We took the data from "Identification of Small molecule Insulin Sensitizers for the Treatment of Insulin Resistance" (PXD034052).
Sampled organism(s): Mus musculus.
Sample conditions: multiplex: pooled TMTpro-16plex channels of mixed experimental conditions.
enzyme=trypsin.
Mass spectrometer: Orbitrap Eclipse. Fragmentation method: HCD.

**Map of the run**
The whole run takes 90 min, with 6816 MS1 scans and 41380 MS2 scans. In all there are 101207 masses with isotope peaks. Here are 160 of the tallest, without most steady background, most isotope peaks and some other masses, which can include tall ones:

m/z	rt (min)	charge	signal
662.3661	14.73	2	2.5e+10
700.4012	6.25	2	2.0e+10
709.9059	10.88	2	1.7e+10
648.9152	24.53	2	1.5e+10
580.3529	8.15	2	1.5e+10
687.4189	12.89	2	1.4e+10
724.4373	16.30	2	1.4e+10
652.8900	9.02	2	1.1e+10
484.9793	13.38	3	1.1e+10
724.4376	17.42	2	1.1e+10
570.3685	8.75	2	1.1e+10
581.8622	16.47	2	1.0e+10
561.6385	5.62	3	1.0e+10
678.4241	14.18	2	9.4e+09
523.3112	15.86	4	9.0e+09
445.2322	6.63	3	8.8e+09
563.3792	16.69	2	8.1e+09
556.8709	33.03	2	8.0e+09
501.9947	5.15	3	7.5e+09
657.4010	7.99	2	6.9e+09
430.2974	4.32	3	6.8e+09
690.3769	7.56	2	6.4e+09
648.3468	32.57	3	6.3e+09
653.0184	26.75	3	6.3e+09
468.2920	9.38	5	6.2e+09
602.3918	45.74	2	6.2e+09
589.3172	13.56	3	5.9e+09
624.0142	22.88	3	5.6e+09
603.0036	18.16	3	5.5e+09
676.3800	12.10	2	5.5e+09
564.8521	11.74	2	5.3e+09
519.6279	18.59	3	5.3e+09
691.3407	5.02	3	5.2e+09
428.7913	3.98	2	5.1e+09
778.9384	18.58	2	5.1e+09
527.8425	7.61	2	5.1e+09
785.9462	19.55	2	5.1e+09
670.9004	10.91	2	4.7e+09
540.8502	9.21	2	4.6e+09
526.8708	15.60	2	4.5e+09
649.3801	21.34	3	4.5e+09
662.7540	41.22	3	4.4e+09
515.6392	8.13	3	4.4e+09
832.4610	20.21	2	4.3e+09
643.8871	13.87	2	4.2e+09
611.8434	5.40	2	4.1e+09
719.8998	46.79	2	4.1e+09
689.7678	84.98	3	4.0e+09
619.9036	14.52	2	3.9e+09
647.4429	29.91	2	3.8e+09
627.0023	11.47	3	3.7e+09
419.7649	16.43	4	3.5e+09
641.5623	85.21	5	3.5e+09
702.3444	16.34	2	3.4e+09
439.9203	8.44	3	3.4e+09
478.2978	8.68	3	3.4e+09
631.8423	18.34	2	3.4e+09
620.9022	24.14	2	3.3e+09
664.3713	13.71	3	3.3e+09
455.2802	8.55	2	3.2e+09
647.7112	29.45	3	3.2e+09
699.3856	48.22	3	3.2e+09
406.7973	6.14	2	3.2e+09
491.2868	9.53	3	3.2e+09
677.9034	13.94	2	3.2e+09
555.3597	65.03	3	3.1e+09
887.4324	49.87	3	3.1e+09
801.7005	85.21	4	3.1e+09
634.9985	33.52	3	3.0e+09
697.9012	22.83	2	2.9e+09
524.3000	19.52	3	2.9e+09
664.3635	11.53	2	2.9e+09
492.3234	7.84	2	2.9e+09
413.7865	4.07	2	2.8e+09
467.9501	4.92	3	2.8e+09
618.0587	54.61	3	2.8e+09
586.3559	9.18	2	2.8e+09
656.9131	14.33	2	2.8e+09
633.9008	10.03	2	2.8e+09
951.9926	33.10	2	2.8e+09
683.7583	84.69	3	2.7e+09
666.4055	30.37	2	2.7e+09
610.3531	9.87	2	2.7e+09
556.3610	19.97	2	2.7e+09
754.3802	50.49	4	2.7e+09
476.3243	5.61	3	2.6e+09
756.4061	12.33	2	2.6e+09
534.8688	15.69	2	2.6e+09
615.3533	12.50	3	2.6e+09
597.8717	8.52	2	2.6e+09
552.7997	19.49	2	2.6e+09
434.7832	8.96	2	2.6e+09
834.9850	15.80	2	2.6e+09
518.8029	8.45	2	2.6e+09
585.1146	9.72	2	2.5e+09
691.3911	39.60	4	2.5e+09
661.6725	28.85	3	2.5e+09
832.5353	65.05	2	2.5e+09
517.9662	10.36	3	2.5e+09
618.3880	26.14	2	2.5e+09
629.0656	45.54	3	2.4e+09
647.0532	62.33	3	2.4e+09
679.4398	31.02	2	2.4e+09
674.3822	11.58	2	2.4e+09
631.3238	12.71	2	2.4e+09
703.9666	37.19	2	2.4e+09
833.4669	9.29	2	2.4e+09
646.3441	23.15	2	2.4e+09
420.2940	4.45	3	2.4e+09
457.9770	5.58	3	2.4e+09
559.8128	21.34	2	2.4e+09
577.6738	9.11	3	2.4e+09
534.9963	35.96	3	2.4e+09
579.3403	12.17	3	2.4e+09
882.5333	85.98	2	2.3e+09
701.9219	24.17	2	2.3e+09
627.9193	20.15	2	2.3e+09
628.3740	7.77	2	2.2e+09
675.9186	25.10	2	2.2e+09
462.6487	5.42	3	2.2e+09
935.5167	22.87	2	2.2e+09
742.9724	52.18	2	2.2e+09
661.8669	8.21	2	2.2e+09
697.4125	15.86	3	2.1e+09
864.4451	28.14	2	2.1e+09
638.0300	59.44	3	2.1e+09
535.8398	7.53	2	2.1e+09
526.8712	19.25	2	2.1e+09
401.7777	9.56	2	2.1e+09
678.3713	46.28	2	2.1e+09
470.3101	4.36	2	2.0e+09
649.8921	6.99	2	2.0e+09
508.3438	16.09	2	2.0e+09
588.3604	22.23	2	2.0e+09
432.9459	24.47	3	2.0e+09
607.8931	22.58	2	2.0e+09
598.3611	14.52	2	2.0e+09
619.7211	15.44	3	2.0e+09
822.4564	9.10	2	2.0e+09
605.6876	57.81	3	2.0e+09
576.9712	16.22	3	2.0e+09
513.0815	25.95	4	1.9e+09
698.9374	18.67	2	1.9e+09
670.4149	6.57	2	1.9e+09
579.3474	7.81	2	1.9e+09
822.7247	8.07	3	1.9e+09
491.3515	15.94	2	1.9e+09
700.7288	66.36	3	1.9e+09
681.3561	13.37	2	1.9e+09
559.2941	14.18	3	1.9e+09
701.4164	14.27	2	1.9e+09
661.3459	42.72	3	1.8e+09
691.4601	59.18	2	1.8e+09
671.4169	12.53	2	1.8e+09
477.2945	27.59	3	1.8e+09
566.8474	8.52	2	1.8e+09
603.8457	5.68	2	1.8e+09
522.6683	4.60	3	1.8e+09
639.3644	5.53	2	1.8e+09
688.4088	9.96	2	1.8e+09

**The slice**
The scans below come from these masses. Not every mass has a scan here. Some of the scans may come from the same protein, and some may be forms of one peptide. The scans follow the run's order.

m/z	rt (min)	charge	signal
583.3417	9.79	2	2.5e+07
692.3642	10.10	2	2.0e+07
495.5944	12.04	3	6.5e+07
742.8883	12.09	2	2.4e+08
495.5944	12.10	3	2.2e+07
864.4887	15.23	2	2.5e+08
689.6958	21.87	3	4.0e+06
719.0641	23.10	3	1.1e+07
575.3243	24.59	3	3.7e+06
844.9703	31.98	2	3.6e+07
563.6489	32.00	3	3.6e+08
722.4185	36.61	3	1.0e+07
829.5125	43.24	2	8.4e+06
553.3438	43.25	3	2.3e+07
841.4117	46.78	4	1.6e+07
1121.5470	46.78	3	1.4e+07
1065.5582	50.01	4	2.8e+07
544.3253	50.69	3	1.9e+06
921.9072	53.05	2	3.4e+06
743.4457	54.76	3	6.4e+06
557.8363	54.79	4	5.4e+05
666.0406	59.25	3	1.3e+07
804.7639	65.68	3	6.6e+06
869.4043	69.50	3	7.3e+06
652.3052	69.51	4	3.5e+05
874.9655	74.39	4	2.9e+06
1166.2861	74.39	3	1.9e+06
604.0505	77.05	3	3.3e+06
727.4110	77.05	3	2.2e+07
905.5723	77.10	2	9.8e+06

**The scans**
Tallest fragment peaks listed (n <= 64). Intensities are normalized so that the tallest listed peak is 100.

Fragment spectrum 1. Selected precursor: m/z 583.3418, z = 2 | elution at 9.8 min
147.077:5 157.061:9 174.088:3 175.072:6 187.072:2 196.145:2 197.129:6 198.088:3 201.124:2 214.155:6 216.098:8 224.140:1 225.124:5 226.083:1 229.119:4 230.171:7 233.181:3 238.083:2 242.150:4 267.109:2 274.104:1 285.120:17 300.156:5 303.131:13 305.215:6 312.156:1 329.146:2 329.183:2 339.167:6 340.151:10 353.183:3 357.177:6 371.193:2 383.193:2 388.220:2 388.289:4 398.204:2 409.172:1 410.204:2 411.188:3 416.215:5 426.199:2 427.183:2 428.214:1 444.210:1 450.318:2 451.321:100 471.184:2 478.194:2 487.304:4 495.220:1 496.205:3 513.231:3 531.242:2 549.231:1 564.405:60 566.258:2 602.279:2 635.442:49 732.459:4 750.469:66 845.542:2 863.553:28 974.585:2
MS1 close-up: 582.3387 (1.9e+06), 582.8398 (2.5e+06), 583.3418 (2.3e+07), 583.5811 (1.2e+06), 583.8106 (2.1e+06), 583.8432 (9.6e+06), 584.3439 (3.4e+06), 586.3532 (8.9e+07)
Explained peaks:
m/z 451.321: y1
m/z 564.405: y2
m/z 635.442: y3
m/z 750.469: y4
m/z 863.553: y5
m/z 175.072: b2
m/z 303.131: b3
m/z 416.215: b4
m/z 531.242: b5
m/z 602.279: b6
m/z 732.459: y4-H2O
m/z 845.542: y5-H2O
m/z 974.585: y6-NH3
m/z 487.304: y6-H2O^2
m/z 157.061: b2-H2O
m/z 285.120: b3-H2O
m/z 398.204: b4-H2O
m/z 513.231: b5-H2O
m/z 147.077: a2
m/z 388.220: a4
m/z 187.072: int. DA
m/z 198.088: int. SQ-H2O
m/z 201.124: int. LD-CO
m/z 214.155: int. QL-CO
m/z 216.098: int. SQ
m/z 229.119: int. LD
m/z 242.150: int. QL
m/z 300.156: int. LDA
m/z 329.183: int. SQL
m/z 357.177: int. QLD
m/z 428.214: int. QLDA
m/z 444.210: int. SQLD
m/z 305.215: tag ion
Candidate sequences:
1. SSQLDALK(+304.21) (confidence 99%)

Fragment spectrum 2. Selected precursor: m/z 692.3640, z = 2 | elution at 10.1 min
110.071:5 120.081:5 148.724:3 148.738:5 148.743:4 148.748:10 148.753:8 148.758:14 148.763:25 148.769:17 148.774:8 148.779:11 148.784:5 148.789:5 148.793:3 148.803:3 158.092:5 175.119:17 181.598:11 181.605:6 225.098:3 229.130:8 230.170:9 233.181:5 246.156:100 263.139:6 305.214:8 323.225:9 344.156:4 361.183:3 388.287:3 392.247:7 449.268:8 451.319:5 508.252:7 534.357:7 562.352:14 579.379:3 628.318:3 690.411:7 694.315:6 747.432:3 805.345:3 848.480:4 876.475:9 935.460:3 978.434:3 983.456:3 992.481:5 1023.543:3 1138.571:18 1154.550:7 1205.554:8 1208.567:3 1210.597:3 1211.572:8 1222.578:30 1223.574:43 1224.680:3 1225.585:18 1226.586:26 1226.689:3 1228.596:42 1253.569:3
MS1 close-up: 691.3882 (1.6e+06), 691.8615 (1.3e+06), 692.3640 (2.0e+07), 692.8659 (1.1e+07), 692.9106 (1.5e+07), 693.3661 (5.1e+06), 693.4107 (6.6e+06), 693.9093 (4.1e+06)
Explained peaks:
m/z 175.119: y1
m/z 246.156: y2
m/z 361.183: y3
m/z 508.252: y4
m/z 694.315: y6
m/z 935.460: y8
m/z 992.481: y9
m/z 392.247: b1
m/z 449.268: b2
m/z 562.352: b3
m/z 690.411: b4
m/z 747.432: b5
m/z 876.475: b6
m/z 1023.543: b7
m/z 1138.571: b8
m/z 158.092: y1-NH3
m/z 229.130: y2-NH3
m/z 344.156: y3-NH3
m/z 805.345: y7-NH3
m/z 534.357: a3
m/z 848.480: a6
m/z 120.081: imm. F
m/z 305.214: tag ion
Candidate sequences:
1. (+304.21)-SGLQGEFDAR (confidence 99%)

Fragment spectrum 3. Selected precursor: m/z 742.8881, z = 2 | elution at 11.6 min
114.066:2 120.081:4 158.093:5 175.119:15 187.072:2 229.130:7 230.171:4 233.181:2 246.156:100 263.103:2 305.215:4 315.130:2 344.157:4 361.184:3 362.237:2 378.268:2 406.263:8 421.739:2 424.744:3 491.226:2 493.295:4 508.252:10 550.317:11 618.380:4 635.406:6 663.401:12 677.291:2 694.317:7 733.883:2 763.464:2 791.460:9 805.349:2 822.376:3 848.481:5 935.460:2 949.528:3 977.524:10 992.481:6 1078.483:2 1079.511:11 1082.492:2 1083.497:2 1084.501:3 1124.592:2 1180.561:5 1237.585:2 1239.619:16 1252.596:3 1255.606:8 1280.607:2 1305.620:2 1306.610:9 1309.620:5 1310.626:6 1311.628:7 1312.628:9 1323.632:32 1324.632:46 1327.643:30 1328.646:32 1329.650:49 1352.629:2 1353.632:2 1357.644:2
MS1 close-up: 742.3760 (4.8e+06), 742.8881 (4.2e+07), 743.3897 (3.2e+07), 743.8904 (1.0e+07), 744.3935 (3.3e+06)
Relative to scan 2, this peptide measures about 101.05 Da heavier. Recurring here: that scan's y1, y2, y3, y4, y6, y8 and y9. Shifted by that mass: scan 2's b1 to 493.295 (b2 here), b2 to 550.317 (b3 here), b3 to 663.401 (b4 here), b4 to 791.460 (b5 here), b5 to 848.481 (b6 here).
Explained peaks:
m/z 175.119: y1
m/z 246.156: y2
m/z 361.184: y3
m/z 508.252: y4
m/z 694.317: y6
m/z 822.376: y7
m/z 935.460: y8
m/z 992.481: y9
m/z 1079.511: y10
m/z 406.263: b1
m/z 493.295: b2
m/z 550.317: b3
m/z 663.401: b4
m/z 791.460: b5
m/z 848.481: b6
m/z 977.524: b7
m/z 1124.592: b8
m/z 1239.619: b9
m/z 158.093: y1-NH3
m/z 229.130: y2-NH3
m/z 344.157: y3-NH3
m/z 491.226: y4-NH3
m/z 677.291: y6-NH3
m/z 805.349: y7-NH3
m/z 378.268: a1
m/z 635.406: a4
m/z 763.464: a5
m/z 949.528: a7
m/z 733.883: precursor-H2O^2
m/z 187.072: int. GE
m/z 263.103: int. FD
m/z 315.130: int. QGE
m/z 120.081: imm. F
m/z 305.215: tag ion
Candidate sequences:
1. (+304.21)-TSGLQGEFDAR (confidence 99%)

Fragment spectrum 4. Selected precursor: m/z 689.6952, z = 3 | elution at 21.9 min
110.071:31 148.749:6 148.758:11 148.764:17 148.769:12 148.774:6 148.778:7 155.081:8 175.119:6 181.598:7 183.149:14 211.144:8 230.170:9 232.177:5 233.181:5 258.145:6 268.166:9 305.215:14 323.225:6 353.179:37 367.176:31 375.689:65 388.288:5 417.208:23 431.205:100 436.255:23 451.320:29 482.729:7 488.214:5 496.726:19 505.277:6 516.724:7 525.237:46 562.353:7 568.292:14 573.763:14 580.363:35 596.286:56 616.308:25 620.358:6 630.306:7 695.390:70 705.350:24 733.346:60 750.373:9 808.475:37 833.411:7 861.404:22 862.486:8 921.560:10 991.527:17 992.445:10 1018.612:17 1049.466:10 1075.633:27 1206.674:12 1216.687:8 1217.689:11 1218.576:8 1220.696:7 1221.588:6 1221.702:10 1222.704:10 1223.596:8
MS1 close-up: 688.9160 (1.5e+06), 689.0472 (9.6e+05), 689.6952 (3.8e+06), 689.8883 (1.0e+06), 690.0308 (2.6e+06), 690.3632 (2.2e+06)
Explained peaks:
m/z 451.320: y1
m/z 580.363: y2
m/z 695.390: y3
m/z 808.475: y4
m/z 921.560: y5
m/z 1018.612: y6
m/z 1075.633: y7
m/z 1206.674: y8
m/z 436.255: b1
m/z 596.286: b2
m/z 733.346: b3
m/z 367.176: b3^2
m/z 861.404: b4
m/z 431.205: b4^2
m/z 992.445: b5
m/z 496.726: b5^2
m/z 1049.466: b6
m/z 525.237: b6^2
m/z 573.763: b7^2
m/z 630.306: b8^2
m/z 562.353: y2-H2O
m/z 488.214: b5-NH3^2
m/z 516.724: b6-NH3^2
m/z 568.292: a2
m/z 705.350: a3
m/z 833.411: a4
m/z 155.081: int. GP
m/z 183.149: int. PL-CO
m/z 211.144: int. PL
m/z 268.166: int. GPL
m/z 110.071: imm. H
m/z 305.215: tag ion
Candidate sequences:
1. (+304.21)-MC(+57.02)HQMGPLIDEK(+304.21) (confidence 99%)

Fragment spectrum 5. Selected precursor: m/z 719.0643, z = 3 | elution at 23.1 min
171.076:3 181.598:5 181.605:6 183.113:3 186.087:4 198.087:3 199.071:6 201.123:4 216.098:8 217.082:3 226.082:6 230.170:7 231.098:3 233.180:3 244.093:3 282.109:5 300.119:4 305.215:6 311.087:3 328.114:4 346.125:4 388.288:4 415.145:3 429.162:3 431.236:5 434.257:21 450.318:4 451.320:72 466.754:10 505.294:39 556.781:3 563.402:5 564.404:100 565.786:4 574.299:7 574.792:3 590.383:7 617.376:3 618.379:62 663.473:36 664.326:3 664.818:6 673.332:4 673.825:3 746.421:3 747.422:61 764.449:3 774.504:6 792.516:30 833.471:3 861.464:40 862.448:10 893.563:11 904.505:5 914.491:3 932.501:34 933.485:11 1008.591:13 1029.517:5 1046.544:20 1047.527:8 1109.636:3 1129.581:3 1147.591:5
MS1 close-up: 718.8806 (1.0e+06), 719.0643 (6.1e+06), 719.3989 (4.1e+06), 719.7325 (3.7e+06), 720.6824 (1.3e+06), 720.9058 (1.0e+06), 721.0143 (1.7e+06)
Explained peaks:
m/z 451.320: y1
m/z 564.404: y2
m/z 663.473: y3
m/z 792.516: y4
m/z 893.563: y5
m/z 1008.591: y6
m/z 1109.636: y7
m/z 434.257: b1
m/z 505.294: b2
m/z 618.379: b3
m/z 747.422: b4
m/z 861.464: b5
m/z 932.501: b6
m/z 1046.544: b7
m/z 1147.591: b8
m/z 774.504: y4-H2O
m/z 914.491: b6-H2O
m/z 1029.517: b7-NH3
m/z 1129.581: b8-H2O
m/z 590.383: a3
m/z 833.471: a5
m/z 904.505: a6
m/z 186.087: int. NA
m/z 198.087: int. NT-H2O
m/z 199.071: int. TN(+0.98)-H2O
m/z 216.098: int. NT
m/z 217.082: int. TN(+0.98)
m/z 226.082: int. EN-H2O
m/z 231.098: int. TE
m/z 244.093: int. EN
m/z 328.114: int. N(+0.98)TE-H2O
m/z 346.125: int. N(+0.98)TE
m/z 305.215: tag ion
Candidate sequences:
1. (+304.21)-EALENANTN(+0.98)TEVLK(+304.21) (confidence 99%)

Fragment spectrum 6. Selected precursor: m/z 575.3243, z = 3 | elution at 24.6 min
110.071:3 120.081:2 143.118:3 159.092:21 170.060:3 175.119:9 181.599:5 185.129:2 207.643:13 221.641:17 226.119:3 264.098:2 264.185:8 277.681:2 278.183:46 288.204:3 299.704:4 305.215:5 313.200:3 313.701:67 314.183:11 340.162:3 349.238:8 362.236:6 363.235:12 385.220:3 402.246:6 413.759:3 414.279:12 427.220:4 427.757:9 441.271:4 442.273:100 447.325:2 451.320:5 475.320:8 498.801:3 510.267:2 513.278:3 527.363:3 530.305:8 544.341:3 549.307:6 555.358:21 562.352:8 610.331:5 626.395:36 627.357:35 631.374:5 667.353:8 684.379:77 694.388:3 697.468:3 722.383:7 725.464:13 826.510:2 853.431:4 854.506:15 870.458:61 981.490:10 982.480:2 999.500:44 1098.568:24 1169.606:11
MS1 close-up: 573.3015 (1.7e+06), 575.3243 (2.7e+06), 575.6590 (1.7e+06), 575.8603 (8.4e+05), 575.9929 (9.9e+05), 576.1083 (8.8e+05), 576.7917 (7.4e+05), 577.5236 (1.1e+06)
Explained peaks:
m/z 175.119: y1
m/z 288.204: y2
m/z 402.246: y3
m/z 530.305: y4
m/z 627.357: y5
m/z 314.183: y5^2
m/z 684.379: y6
m/z 870.458: y7
m/z 999.500: y8
m/z 1098.568: y9
m/z 1169.606: y10
m/z 442.273: b1
m/z 221.641: b1^2
m/z 555.358: b2
m/z 278.183: b2^2
m/z 626.395: b3
m/z 313.701: b3^2
m/z 725.464: b4
m/z 363.235: b4^2
m/z 854.506: b5
m/z 427.757: b5^2
m/z 549.307: b7^2
m/z 385.220: y3-NH3
m/z 513.278: y4-NH3
m/z 610.331: y5-NH3
m/z 667.353: y6-NH3
m/z 853.431: y7-NH3
m/z 427.220: y7-NH3^2
m/z 981.490: y8-H2O
m/z 982.480: y8-NH3
m/z 414.279: a1
m/z 527.363: a2
m/z 697.468: a4
m/z 826.510: a5
m/z 185.129: int. LA
m/z 226.119: int. PQ
m/z 340.162: int. PQN
m/z 110.071: imm. H
m/z 159.092: imm. W
m/z 305.215: tag ion
Candidate sequences:
1. (+304.21)-HLAVEWGPQNIR (confidence 99%)

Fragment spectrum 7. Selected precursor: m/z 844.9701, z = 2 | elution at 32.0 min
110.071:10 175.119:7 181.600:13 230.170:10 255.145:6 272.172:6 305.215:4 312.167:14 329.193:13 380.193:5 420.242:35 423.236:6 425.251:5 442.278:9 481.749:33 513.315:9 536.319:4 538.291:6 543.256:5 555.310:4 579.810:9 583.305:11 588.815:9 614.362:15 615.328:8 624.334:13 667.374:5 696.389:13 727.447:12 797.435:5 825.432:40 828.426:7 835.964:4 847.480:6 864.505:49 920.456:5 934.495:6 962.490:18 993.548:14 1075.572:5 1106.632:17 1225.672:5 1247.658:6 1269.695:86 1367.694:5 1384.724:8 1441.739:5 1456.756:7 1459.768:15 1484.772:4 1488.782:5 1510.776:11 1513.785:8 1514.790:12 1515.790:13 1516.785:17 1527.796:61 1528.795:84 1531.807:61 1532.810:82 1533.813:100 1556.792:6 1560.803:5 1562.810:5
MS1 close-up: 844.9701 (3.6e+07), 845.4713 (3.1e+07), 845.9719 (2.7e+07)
Explained peaks:
m/z 175.119: y1
m/z 272.172: y2
m/z 329.193: y3
m/z 442.278: y4
m/z 513.315: y5
m/z 614.362: y6
m/z 727.447: y7
m/z 864.505: y8
m/z 993.548: y9
m/z 1106.632: y10
m/z 1269.695: y11
m/z 420.242: b1
m/z 583.305: b2
m/z 696.389: b3
m/z 825.432: b4
m/z 962.490: b5
m/z 1075.572: b6
m/z 538.291: b6^2
m/z 588.815: b7^2
m/z 1247.658: b8
m/z 624.334: b8^2
m/z 255.145: y2-NH3
m/z 312.167: y3-NH3
m/z 425.251: y4-NH3
m/z 847.480: y8-NH3
m/z 579.810: b7-H2O^2
m/z 615.328: b8-H2O^2
m/z 555.310: a2
m/z 797.435: a4
m/z 934.495: a5
m/z 835.964: precursor-H2O^2
m/z 380.193: int. LEH
m/z 423.236: int. HITA
m/z 543.256: int. YLEH
m/z 110.071: imm. H
m/z 305.215: tag ion
Candidate sequences:
1. (+304.21)-DYLEHITAIGPR (confidence 99%)

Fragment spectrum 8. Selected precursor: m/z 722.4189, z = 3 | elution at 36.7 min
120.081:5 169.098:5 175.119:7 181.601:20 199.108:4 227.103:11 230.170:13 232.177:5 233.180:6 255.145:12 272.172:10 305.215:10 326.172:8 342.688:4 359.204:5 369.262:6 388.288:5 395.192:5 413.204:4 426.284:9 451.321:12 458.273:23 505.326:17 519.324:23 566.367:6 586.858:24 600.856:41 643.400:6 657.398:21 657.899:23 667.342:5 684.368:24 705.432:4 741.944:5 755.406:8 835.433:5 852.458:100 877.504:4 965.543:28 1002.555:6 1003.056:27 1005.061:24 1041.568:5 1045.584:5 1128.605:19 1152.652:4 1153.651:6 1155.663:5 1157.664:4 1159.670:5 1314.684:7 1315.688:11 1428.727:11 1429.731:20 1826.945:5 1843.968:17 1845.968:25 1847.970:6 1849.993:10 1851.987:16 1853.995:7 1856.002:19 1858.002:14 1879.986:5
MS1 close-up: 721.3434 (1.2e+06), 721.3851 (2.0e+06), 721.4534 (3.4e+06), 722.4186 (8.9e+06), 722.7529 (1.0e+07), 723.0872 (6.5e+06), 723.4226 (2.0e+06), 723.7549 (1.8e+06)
Explained peaks:
m/z 175.119: y1
m/z 272.172: y2
m/z 359.204: y3
m/z 458.273: y4
m/z 684.368: y6
m/z 342.688: y6^2
m/z 755.406: y7
m/z 852.458: y8
m/z 965.543: y9
m/z 1128.605: y10
m/z 1314.684: y11
m/z 1428.727: y12
m/z 369.262: b1^2
m/z 426.284: b2^2
m/z 519.324: b3^2
m/z 600.856: b4^2
m/z 657.398: b5^2
m/z 255.145: y2-NH3
m/z 667.342: y6-NH3
m/z 835.433: y8-NH3
m/z 169.098: int. PA
m/z 199.108: int. PE-CO
m/z 227.103: int. PE
m/z 326.172: int. PEV
m/z 395.192: int. PAPE
m/z 413.204: int. PEVS
m/z 305.215: tag ion
m/z 657.899: b5^2 iso1
m/z 1315.688: y11 iso1
Candidate sequences:
1. (+304.21)-K(+304.21)NWYLPAPEVSPR (confidence 99%)

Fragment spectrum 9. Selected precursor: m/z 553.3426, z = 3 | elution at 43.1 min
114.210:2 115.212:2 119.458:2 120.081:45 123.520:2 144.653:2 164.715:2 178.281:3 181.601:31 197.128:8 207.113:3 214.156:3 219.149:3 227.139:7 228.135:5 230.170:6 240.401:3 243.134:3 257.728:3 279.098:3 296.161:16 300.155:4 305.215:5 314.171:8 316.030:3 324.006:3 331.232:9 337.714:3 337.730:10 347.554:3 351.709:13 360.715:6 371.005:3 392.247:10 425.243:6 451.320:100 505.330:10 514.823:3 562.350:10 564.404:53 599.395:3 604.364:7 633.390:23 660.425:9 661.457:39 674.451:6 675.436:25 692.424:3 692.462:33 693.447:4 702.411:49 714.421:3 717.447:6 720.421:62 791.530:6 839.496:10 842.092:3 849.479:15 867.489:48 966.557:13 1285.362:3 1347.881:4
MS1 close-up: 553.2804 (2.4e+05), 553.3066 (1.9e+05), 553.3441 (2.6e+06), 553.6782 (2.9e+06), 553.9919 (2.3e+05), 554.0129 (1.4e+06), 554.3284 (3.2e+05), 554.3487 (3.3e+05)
Explained peaks:
m/z 451.320: y1
m/z 564.404: y2
m/z 692.462: y3
m/z 791.530: y4
m/z 392.247: b1
m/z 505.330: b2
m/z 562.350: b3
m/z 633.390: b4
m/z 720.421: b5
m/z 867.489: b6
m/z 966.557: b7
m/z 674.451: y3-H2O
m/z 675.436: y3-NH3
m/z 702.411: b5-H2O
m/z 849.479: b6-H2O
m/z 692.424: a5
m/z 839.496: a6
m/z 228.135: int. VQ
m/z 120.081: imm. F
m/z 305.215: tag ion
Candidate sequences:
1. (+304.21)-SLGASFVQIK(+304.21) (confidence 99%)

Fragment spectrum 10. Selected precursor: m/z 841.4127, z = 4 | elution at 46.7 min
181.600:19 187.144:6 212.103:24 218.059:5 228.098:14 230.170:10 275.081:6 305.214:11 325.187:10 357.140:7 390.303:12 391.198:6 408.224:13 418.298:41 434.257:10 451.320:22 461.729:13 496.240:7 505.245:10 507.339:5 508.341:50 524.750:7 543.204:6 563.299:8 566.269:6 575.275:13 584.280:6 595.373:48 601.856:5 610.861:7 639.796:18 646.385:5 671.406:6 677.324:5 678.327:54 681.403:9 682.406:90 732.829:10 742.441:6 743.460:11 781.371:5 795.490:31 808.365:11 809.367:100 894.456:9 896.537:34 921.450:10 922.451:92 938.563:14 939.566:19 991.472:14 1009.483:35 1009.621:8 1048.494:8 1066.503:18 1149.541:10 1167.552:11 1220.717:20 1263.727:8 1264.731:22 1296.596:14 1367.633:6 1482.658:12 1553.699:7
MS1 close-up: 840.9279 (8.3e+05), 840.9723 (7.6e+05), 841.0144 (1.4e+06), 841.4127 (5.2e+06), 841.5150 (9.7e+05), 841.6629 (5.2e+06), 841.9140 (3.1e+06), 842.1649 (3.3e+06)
Explained peaks:
m/z 451.320: y1
m/z 508.341: y2
m/z 595.373: y3
m/z 682.406: y4
m/z 795.490: y5
m/z 896.537: y6
m/z 1009.621: y7
m/z 1220.717: y9
m/z 610.861: y9^2
m/z 434.257: b1
m/z 563.299: b2
m/z 678.327: b3
m/z 809.367: b4
m/z 922.451: b5
m/z 1009.483: b6
m/z 1066.503: b7
m/z 1167.552: b8
m/z 1296.596: b9
m/z 1367.633: b10
m/z 1482.658: b11
m/z 1553.699: b12
m/z 601.856: y9-H2O^2
m/z 991.472: b6-H2O
m/z 1048.494: b7-H2O
m/z 1149.541: b8-H2O
m/z 781.371: a4
m/z 894.456: a5
m/z 212.103: int. PN
m/z 218.059: int. GC(+57.02)
m/z 275.081: int. GC(+57.02)G
m/z 325.187: int. PNL
m/z 305.214: tag ion
Candidate sequences:
1. (+304.21)-EEDMLSGTEADAGC(+57.02)GLSDPNLTLSSGK(+304.21) (confidence 99%)

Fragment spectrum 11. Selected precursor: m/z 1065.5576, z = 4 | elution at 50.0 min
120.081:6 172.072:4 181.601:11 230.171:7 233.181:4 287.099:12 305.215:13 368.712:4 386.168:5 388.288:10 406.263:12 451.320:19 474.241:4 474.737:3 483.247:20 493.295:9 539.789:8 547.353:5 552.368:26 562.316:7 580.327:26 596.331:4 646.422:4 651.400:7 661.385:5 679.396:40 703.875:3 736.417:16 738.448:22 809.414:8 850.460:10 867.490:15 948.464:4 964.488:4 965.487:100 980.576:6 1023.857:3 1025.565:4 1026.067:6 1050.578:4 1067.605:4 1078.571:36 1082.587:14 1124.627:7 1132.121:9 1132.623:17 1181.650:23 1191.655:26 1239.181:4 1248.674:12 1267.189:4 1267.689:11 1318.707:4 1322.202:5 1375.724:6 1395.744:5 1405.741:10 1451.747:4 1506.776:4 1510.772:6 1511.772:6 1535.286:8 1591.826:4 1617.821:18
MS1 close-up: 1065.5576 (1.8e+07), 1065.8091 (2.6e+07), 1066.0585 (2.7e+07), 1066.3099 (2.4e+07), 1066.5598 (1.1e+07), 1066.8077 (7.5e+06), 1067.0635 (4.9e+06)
Explained peaks:
m/z 451.320: y1
m/z 552.368: y2
m/z 738.448: y3
m/z 867.490: y4
m/z 980.576: y5
m/z 1067.605: y6
m/z 1124.627: y7
m/z 1181.650: y8
m/z 1318.707: y9
m/z 1405.741: y10
m/z 1617.821: y12
m/z 809.414: y12^2
m/z 1025.565: y13^2
m/z 1082.587: y14^2
m/z 1132.121: y15^2
m/z 1267.189: y18^2
m/z 406.263: b1
m/z 493.295: b2
m/z 580.327: b3
m/z 679.396: b4
m/z 736.417: b5
m/z 850.460: b6
m/z 965.487: b7
m/z 1078.571: b8
m/z 1191.655: b9
m/z 1248.674: b10
m/z 1395.744: b11
m/z 1510.772: b12
m/z 1050.578: y6-NH3
m/z 562.316: b3-H2O
m/z 661.385: b4-H2O
m/z 948.464: b7-NH3
m/z 651.400: a4
m/z 172.072: int. GN
m/z 287.099: int. GND
m/z 386.168: int. VGND
m/z 547.353: int. NK(+304.21)
m/z 646.422: int. VNK(+304.21)
m/z 120.081: imm. F
m/z 305.215: tag ion
m/z 1026.067: y13^2 iso1
m/z 1132.623: y15^2 iso1
m/z 1511.772: b12 iso1
Candidate sequences:
1. (+304.21)-TSSVGNDILGFDSEGNVVNK(+304.21)PDSHGGSLEWTK(+304.21) (confidence 99%)

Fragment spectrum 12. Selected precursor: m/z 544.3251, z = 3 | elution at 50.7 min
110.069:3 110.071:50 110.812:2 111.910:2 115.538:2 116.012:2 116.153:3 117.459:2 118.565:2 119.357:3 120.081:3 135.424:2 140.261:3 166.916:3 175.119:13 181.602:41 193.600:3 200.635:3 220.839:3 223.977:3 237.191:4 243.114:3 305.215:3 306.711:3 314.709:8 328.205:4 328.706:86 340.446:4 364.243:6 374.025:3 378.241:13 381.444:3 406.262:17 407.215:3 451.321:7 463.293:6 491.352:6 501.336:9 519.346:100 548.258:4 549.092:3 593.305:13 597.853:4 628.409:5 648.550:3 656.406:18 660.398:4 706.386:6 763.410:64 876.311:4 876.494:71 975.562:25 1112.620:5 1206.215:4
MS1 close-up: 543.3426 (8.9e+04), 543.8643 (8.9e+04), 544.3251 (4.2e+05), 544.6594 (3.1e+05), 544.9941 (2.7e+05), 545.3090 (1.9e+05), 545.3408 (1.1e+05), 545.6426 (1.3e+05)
Explained peaks:
m/z 175.119: y1
m/z 593.305: y5
m/z 706.386: y6
m/z 763.410: y7
m/z 876.494: y8
m/z 975.562: y9
m/z 1112.620: y10
m/z 406.262: b1
m/z 519.346: b2
m/z 656.406: b3
m/z 328.706: b3^2
m/z 378.241: b4^2
m/z 463.293: b6^2
m/z 501.336: b2-H2O
m/z 491.352: a2
m/z 628.409: a3
m/z 110.071: imm. H
m/z 120.081: imm. F
m/z 305.215: tag ion
Candidate sequences:
1. (+304.21)-TLHVLGLGVFDR (confidence 99%)

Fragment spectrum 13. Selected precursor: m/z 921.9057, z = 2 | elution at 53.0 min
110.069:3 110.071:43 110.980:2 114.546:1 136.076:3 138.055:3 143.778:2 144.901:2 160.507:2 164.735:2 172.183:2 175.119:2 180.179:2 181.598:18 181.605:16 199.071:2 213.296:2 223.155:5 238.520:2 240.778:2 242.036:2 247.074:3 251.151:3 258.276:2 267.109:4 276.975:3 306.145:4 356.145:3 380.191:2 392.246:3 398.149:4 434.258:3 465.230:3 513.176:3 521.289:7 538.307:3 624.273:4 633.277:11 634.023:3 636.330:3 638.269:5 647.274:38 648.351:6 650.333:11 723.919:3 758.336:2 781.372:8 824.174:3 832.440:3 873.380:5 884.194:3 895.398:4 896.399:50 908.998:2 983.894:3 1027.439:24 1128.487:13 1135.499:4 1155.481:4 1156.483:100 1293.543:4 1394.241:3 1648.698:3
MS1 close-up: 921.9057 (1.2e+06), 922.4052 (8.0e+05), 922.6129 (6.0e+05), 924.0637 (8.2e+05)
Explained peaks:
m/z 306.145: y2
m/z 392.246: b1
m/z 521.289: b2
m/z 650.333: b3
m/z 781.372: b4
m/z 896.399: b5
m/z 1027.439: b6
m/z 1156.483: b7
m/z 1293.543: b8
m/z 647.274: b8^2
m/z 638.269: b8-H2O^2
m/z 1128.487: a7
m/z 223.155: int. HI-CO
m/z 247.074: int. MD
m/z 251.151: int. HI
m/z 267.109: int. EH
m/z 380.191: int. EHI
m/z 398.149: int. MEH
m/z 513.176: int. DMEH
m/z 110.071: imm. H
Candidate sequences:
1. (+304.21)-SEEMDMEHIMTW (confidence 99%)

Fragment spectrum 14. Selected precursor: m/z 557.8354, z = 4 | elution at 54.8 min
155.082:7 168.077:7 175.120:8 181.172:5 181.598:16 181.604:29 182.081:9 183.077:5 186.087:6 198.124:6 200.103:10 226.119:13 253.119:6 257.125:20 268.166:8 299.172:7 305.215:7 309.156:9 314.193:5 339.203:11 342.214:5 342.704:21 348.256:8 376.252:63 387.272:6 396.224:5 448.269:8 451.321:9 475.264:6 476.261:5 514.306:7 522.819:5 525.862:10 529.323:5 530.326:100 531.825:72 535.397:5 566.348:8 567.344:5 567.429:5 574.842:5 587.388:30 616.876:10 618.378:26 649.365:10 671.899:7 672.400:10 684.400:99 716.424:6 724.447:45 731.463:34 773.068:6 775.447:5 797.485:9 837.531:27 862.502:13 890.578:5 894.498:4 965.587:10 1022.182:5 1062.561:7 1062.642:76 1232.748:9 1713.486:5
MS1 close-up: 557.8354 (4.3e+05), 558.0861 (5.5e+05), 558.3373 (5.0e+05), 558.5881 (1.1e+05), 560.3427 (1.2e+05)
Explained peaks:
m/z 175.120: y1
m/z 387.272: y3
m/z 587.388: y5
m/z 724.447: y6
m/z 837.531: y7
m/z 965.587: y8
m/z 1062.642: y9
m/z 531.825: y9^2
m/z 1232.748: y11
m/z 616.876: y11^2
m/z 716.424: y13^2
m/z 376.252: b1
m/z 530.326: b3
m/z 684.400: b5
m/z 797.485: b6
m/z 522.819: y9-H2O^2
m/z 671.899: y12-H2O^2
m/z 672.400: y12-NH3^2
m/z 348.256: a1
m/z 155.082: int. PG
m/z 186.087: int. QG
m/z 198.124: int. PQ-CO
m/z 200.103: int. AQ
m/z 226.119: int. PQ
m/z 257.125: int. AQG
m/z 268.166: int. PGL
m/z 299.172: int. QGL
m/z 309.156: int. PGPG
m/z 339.203: int. LPQ
m/z 396.224: int. QGLP
m/z 476.261: int. PQLH
m/z 305.215: tag ion
Candidate sequences:
1. (+304.21)-APGPGLAQGLPQLHSLVLR (confidence 99%)

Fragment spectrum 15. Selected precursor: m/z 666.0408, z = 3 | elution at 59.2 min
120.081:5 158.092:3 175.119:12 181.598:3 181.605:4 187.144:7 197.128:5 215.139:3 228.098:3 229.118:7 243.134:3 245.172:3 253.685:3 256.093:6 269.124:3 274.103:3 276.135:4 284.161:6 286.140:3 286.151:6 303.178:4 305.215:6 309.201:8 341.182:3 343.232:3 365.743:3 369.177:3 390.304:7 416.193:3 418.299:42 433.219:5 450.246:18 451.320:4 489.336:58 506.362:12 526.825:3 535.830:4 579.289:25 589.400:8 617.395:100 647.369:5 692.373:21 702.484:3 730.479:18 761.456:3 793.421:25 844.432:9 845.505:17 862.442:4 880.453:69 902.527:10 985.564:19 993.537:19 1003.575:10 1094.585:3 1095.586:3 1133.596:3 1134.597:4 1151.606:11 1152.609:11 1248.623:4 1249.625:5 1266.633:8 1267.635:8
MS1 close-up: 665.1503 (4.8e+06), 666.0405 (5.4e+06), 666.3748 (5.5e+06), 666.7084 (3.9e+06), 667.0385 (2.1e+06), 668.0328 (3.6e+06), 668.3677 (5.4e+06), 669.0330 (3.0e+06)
Explained peaks:
m/z 175.119: y1
m/z 303.178: y2
m/z 450.246: y3
m/z 579.289: y4
m/z 692.373: y5
m/z 793.421: y6
m/z 880.453: y7
m/z 993.537: y8
m/z 1094.585: y9
m/z 1151.606: y10
m/z 1266.633: y11
m/z 418.299: b1
m/z 489.336: b2
m/z 617.395: b3
m/z 730.479: b4
m/z 845.505: b5
m/z 902.527: b6
m/z 1003.575: b7
m/z 158.092: y1-NH3
m/z 286.151: y2-NH3
m/z 433.219: y3-NH3
m/z 862.442: y7-H2O
m/z 1133.596: y10-H2O
m/z 1248.623: y11-H2O
m/z 985.564: b7-H2O
m/z 390.304: a1
m/z 589.400: a3
m/z 702.484: a4
m/z 187.144: int. TL-CO
m/z 197.128: int. TL-H2O
m/z 215.139: int. TL
m/z 229.118: int. ID
m/z 243.134: int. IE
m/z 256.093: int. DGT-H2O
m/z 274.103: int. DGT
m/z 276.135: int. FQ
m/z 286.140: int. IDG
m/z 120.081: imm. F
m/z 305.215: tag ion
m/z 1095.586: y9 iso1
m/z 1134.597: y10-H2O iso1
m/z 1152.609: y10 iso1
m/z 1249.625: y11-H2O iso1
m/z 1267.635: y11 iso1
Candidate sequences:
1. (+304.21)-LAQIDGTLSTIEFQR (confidence 99%)

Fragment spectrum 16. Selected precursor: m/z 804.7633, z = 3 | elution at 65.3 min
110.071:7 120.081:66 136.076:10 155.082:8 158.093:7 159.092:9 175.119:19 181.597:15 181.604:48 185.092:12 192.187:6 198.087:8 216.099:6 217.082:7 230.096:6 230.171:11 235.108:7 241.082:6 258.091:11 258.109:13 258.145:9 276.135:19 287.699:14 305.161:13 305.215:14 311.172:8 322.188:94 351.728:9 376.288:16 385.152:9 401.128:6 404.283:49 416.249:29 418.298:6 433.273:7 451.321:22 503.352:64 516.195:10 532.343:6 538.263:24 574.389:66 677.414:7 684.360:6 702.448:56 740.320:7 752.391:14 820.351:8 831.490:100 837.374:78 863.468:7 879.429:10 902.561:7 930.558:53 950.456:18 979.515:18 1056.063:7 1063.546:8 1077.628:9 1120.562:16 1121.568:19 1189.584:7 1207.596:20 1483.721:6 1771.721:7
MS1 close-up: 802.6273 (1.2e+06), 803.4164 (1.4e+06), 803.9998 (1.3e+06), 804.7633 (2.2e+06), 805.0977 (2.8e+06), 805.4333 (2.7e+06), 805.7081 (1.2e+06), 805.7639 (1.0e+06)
Explained peaks:
m/z 175.119: y1
m/z 322.188: y2
m/z 538.263: y4
m/z 740.320: y6
m/z 837.374: y7
m/z 950.456: y8
m/z 1063.546: y9
m/z 1120.562: y10
m/z 1207.596: y11
m/z 404.283: b1
m/z 503.352: b2
m/z 574.389: b3
m/z 702.448: b4
m/z 831.490: b5
m/z 930.558: b6
m/z 1077.628: b7
m/z 158.093: y1-NH3
m/z 305.161: y2-NH3
m/z 820.351: y7-NH3
m/z 1189.584: y11-H2O
m/z 376.288: a1
m/z 902.561: a6
m/z 185.092: int. PS
m/z 198.087: int. QS-H2O
m/z 216.099: int. QS
m/z 217.082: int. DT
m/z 258.109: int. QE
m/z 258.145: int. SGI
m/z 276.135: int. FQ
m/z 516.195: int. PSDTD
m/z 120.081: imm. F
m/z 305.215: tag ion
m/z 1121.568: y10 iso1
Candidate sequences:
1. (+304.21)-VVAQEVFQSGIIPSDTDFR (confidence 99%)

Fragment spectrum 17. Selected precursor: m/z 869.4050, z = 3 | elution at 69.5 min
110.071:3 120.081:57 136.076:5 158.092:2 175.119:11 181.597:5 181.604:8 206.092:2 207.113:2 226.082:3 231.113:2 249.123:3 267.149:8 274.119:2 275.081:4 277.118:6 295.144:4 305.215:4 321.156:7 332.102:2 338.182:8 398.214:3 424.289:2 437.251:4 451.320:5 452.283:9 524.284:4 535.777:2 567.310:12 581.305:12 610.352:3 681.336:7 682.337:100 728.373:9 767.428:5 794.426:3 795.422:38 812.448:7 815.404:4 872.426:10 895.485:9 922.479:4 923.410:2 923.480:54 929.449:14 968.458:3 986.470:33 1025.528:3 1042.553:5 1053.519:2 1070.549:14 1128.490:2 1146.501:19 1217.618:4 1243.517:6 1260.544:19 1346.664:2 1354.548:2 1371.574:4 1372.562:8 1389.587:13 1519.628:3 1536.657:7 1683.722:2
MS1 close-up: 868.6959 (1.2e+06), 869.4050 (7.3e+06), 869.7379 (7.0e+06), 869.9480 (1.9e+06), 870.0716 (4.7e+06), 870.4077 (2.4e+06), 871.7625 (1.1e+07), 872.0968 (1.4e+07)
Explained peaks:
m/z 175.119: y1
m/z 338.182: y2
m/z 437.251: y3
m/z 524.284: y4
m/z 581.305: y5
m/z 728.373: y6
m/z 815.404: y7
m/z 872.426: y8
m/z 929.449: y9
m/z 986.470: y10
m/z 1146.501: y11
m/z 1260.544: y12
m/z 1389.587: y13
m/z 1536.657: y14
m/z 1683.722: y15
m/z 452.283: b1
m/z 567.310: b2
m/z 682.337: b3
m/z 795.422: b4
m/z 923.480: b5
m/z 1070.549: b6
m/z 1217.618: b7
m/z 1346.664: b8
m/z 158.092: y1-NH3
m/z 321.156: y2-NH3
m/z 968.458: y10-H2O
m/z 1128.490: y11-H2O
m/z 1243.517: y12-NH3
m/z 1371.574: y13-H2O
m/z 1372.562: y13-NH3
m/z 1519.628: y14-NH3
m/z 1053.519: b6-NH3
m/z 424.289: a1
m/z 767.428: a4
m/z 895.485: a5
m/z 1042.553: a6
m/z 249.123: int. FE-CO
m/z 267.149: int. FF-CO
m/z 275.081: int. NC(+57.02)
m/z 277.118: int. FE
m/z 295.144: int. FF
m/z 332.102: int. NC(+57.02)G
m/z 120.081: imm. F
m/z 136.076: imm. Y
m/z 305.215: tag ion
Candidate sequences:
1. (+304.21)-FDDLQFFENC(+57.02)GGGSFGSVYR (confidence 99%)

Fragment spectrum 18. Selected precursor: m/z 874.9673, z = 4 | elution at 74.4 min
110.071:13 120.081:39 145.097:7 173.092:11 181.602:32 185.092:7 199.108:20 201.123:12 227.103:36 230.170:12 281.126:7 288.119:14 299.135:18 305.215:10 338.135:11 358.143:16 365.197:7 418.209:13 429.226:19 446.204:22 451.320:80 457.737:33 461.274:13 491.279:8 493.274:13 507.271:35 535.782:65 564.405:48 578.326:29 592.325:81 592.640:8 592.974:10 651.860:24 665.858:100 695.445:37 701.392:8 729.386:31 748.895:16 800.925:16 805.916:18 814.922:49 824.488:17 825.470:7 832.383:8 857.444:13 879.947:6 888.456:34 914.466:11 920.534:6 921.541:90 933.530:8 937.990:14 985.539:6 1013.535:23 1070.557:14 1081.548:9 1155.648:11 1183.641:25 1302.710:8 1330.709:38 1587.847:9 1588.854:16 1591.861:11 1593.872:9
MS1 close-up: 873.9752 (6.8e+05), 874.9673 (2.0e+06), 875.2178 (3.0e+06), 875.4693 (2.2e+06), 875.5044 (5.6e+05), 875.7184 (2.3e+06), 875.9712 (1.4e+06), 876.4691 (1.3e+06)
Explained peaks:
m/z 451.320: y1
m/z 564.405: y2
m/z 695.445: y3
m/z 824.488: y4
m/z 921.541: y5
m/z 461.274: y5^2
m/z 491.279: b2
m/z 592.325: b3
m/z 729.386: b4
m/z 365.197: b4^2
m/z 857.444: b5
m/z 429.226: b5^2
m/z 914.466: b6
m/z 457.737: b6^2
m/z 1013.535: b7
m/z 507.271: b7^2
m/z 1070.557: b8
m/z 535.782: b8^2
m/z 1183.641: b9
m/z 1330.709: b10
m/z 665.858: b10^2
m/z 814.922: b13^2
m/z 888.456: b14^2
m/z 937.990: b15^2
m/z 1081.548: b18^2
m/z 748.895: b12-H2O^2
m/z 805.916: b13-H2O^2
m/z 879.947: b14-NH3^2
m/z 701.392: a4
m/z 985.539: a7
m/z 1155.648: a9
m/z 1302.710: a10
m/z 145.097: int. TA-CO
m/z 173.092: int. TA
m/z 185.092: int. PS
m/z 199.108: int. EP-CO
m/z 201.123: int. VT
m/z 227.103: int. EP
m/z 281.126: int. PSN-H2O
m/z 288.119: int. TAD
m/z 299.135: int. PSN
m/z 358.143: int. PEM
m/z 446.204: int. FPSN
m/z 110.071: imm. H
m/z 120.081: imm. F
m/z 305.215: tag ion
Candidate sequences:
1. (+304.21)-GETHQGVGLFPSNFVTADLTAEPEMIK(+304.21) (confidence 99%)

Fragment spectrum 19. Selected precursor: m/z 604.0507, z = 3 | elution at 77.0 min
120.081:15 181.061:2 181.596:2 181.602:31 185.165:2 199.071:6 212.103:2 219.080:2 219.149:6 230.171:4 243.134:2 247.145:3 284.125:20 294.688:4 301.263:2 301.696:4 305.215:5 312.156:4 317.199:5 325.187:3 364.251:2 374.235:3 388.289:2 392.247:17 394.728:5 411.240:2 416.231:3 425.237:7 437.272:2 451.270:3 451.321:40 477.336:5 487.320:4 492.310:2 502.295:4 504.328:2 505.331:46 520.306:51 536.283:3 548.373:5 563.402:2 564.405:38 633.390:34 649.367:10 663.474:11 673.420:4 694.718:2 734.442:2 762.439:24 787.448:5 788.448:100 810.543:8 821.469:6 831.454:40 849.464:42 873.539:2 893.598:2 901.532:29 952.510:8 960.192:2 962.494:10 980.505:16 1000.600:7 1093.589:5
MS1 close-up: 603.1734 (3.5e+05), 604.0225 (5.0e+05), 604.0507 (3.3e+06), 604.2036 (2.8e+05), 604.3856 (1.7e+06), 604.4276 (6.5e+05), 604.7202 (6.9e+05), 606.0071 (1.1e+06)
Explained peaks:
m/z 451.321: y1
m/z 564.405: y2
m/z 663.474: y3
m/z 810.543: y4
m/z 392.247: b1
m/z 505.331: b2
m/z 673.420: b4
m/z 788.448: b5
m/z 901.532: b6
m/z 1000.600: b7
m/z 487.320: b2-H2O
m/z 364.251: a1
m/z 477.336: a2
m/z 873.539: a6
m/z 219.149: int. VF-CO
m/z 247.145: int. VF
m/z 284.125: int. PAD
m/z 120.081: imm. F
m/z 305.215: tag ion
Candidate sequences:
1. (+304.21)-SIPADIVFVIK(+304.21) (confidence 99%)

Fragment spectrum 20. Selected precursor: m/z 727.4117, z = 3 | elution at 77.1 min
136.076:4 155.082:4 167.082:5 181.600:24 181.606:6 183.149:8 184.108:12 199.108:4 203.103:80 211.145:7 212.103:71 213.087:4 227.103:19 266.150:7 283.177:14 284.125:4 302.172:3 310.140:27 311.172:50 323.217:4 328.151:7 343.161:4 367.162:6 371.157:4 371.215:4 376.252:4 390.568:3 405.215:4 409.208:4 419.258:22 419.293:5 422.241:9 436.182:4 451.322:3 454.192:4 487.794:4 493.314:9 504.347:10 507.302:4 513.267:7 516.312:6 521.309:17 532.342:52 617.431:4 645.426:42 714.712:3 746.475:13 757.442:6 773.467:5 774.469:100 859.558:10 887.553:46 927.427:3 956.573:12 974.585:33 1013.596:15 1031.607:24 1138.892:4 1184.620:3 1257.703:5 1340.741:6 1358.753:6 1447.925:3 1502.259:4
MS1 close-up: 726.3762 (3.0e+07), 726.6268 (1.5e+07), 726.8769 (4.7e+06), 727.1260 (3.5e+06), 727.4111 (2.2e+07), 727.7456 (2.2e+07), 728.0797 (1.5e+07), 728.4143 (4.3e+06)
Explained peaks:
m/z 203.103: y2
m/z 302.172: y3
m/z 513.267: y5
m/z 419.258: b1
m/z 532.342: b2
m/z 645.426: b3
m/z 774.469: b4
m/z 887.553: b5
m/z 974.585: b6
m/z 1031.607: b7
m/z 1257.703: b9
m/z 1358.753: b10
m/z 757.442: b4-NH3
m/z 956.573: b6-H2O
m/z 1013.596: b7-H2O
m/z 1340.741: b10-H2O
m/z 504.347: a2
m/z 617.431: a3
m/z 746.475: a4
m/z 859.558: a5
m/z 155.082: int. GP
m/z 183.149: int. PL-CO
m/z 184.108: int. PN-CO
m/z 199.108: int. PE-CO
m/z 211.145: int. PL
m/z 212.103: int. PN
m/z 227.103: int. PE
m/z 284.125: int. GPE
m/z 310.140: int. PET-H2O
m/z 311.172: int. PNV
m/z 328.151: int. PET
m/z 371.157: int. SGPE
m/z 422.241: int. PLPN
m/z 521.309: int. PLPNV
Candidate sequences:
1. (+304.21)-NLLEISGPETVPLPNVPS (confidence 99%)

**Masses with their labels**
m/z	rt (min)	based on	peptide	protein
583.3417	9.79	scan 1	SSQLDALK(+304.21)	Ermp1
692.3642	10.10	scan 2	(+304.21)-SGLQGEFDAR	Ermp1
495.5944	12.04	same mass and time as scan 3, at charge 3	(+304.21)-TSGLQGEFDAR	Ermp1
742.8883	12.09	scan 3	(+304.21)-TSGLQGEFDAR	Ermp1
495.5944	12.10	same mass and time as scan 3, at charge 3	(+304.21)-TSGLQGEFDAR	Ermp1
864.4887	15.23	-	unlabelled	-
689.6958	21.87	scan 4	(+304.21)-MC(+57.02)HQMGPLIDEK(+304.21)	Stam
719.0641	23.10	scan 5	(+304.21)-EALENANTN(+0.98)TEVLK(+304.21)	Chmp4b
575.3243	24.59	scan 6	(+304.21)-HLAVEWGPQNIR	Decr2
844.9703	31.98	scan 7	(+304.21)-DYLEHITAIGPR	Ermp1
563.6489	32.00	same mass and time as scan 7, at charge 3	(+304.21)-DYLEHITAIGPR	Ermp1
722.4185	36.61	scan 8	(+304.21)-K(+304.21)NWYLPAPEVSPR	Ermp1
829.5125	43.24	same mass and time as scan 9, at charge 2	(+304.21)-SLGASFVQIK(+304.21)	Map3k20
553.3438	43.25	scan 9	(+304.21)-SLGASFVQIK(+304.21)	Map3k20
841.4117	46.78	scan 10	(+304.21)-EEDMLSGTEADAGC(+57.02)GLSDPNLTLSSGK(+304.21)	Lrrc47
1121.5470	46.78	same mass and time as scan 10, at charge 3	(+304.21)-EEDMLSGTEADAGC(+57.02)GLSDPNLTLSSGK(+304.21)	Lrrc47
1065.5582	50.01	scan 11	(+304.21)-TSSVGNDILGFDSEGNVVNK(+304.21)PDSHGGSLEWTK(+304.21)	Gtpbp1
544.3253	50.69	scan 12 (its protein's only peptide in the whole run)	(+304.21)-TLHVLGLGVFDR	Eml2 (rests on one peptide)
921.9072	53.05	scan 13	(+304.21)-SEEMDMEHIMTW	Map3k20
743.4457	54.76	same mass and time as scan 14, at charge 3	(+304.21)-APGPGLAQGLPQLHSLVLR	Lrrc47
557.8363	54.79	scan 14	(+304.21)-APGPGLAQGLPQLHSLVLR	Lrrc47
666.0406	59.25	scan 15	(+304.21)-LAQIDGTLSTIEFQR	Chmp4b
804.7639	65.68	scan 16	(+304.21)-VVAQEVFQSGIIPSDTDFR	Ermp1
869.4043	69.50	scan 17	(+304.21)-FDDLQFFENC(+57.02)GGGSFGSVYR	Map3k20
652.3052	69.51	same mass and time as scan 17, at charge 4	(+304.21)-FDDLQFFENC(+57.02)GGGSFGSVYR	Map3k20
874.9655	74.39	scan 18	(+304.21)-GETHQGVGLFPSNFVTADLTAEPEMIK(+304.21)	Stam
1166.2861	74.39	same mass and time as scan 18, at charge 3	(+304.21)-GETHQGVGLFPSNFVTADLTAEPEMIK(+304.21)	Stam
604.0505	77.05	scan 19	(+304.21)-SIPADIVFVIK(+304.21)	Dnajb4
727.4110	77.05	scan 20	(+304.21)-NLLEISGPETVPLPNVPS	Chmp4b
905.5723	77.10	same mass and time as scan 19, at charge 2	(+304.21)-SIPADIVFVIK(+304.21)	Dnajb4

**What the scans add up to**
- Scans 1, 2, 3, 7, 8 and 16: 6 peptides of Endoplasmic reticulum metallopeptidase 1 (Ermp1, Q3UVK0). These scans cover residues 94-104, 108-119, 307-325, 752-764 and 870-877 of its 898 residues.
- Scans 4 and 18: 2 peptides of Signal transducing adapter molecule 1 (Stam, P70297). These scans cover residues 250-276 and 335-346 of its 548 residues.
- Scans 5, 15 and 20: 3 peptides of Charged multivesicular body protein 4b (Chmp4b, Q9D8B3). These scans cover residues 79-107 and 179-196 of its 224 residues.
- Scans 9, 13 and 17: 3 peptides of Mitogen-activated protein kinase kinase kinase 20 (Map3k20, Q9ESL4). These scans cover residues 3-32 and 99-110 of its 802 residues.
- Scans 10 and 14: 2 peptides of Leucine-rich repeat-containing protein 47 (Lrrc47, Q505F5). These scans cover residues 67-85 and 514-540 of its 581 residues.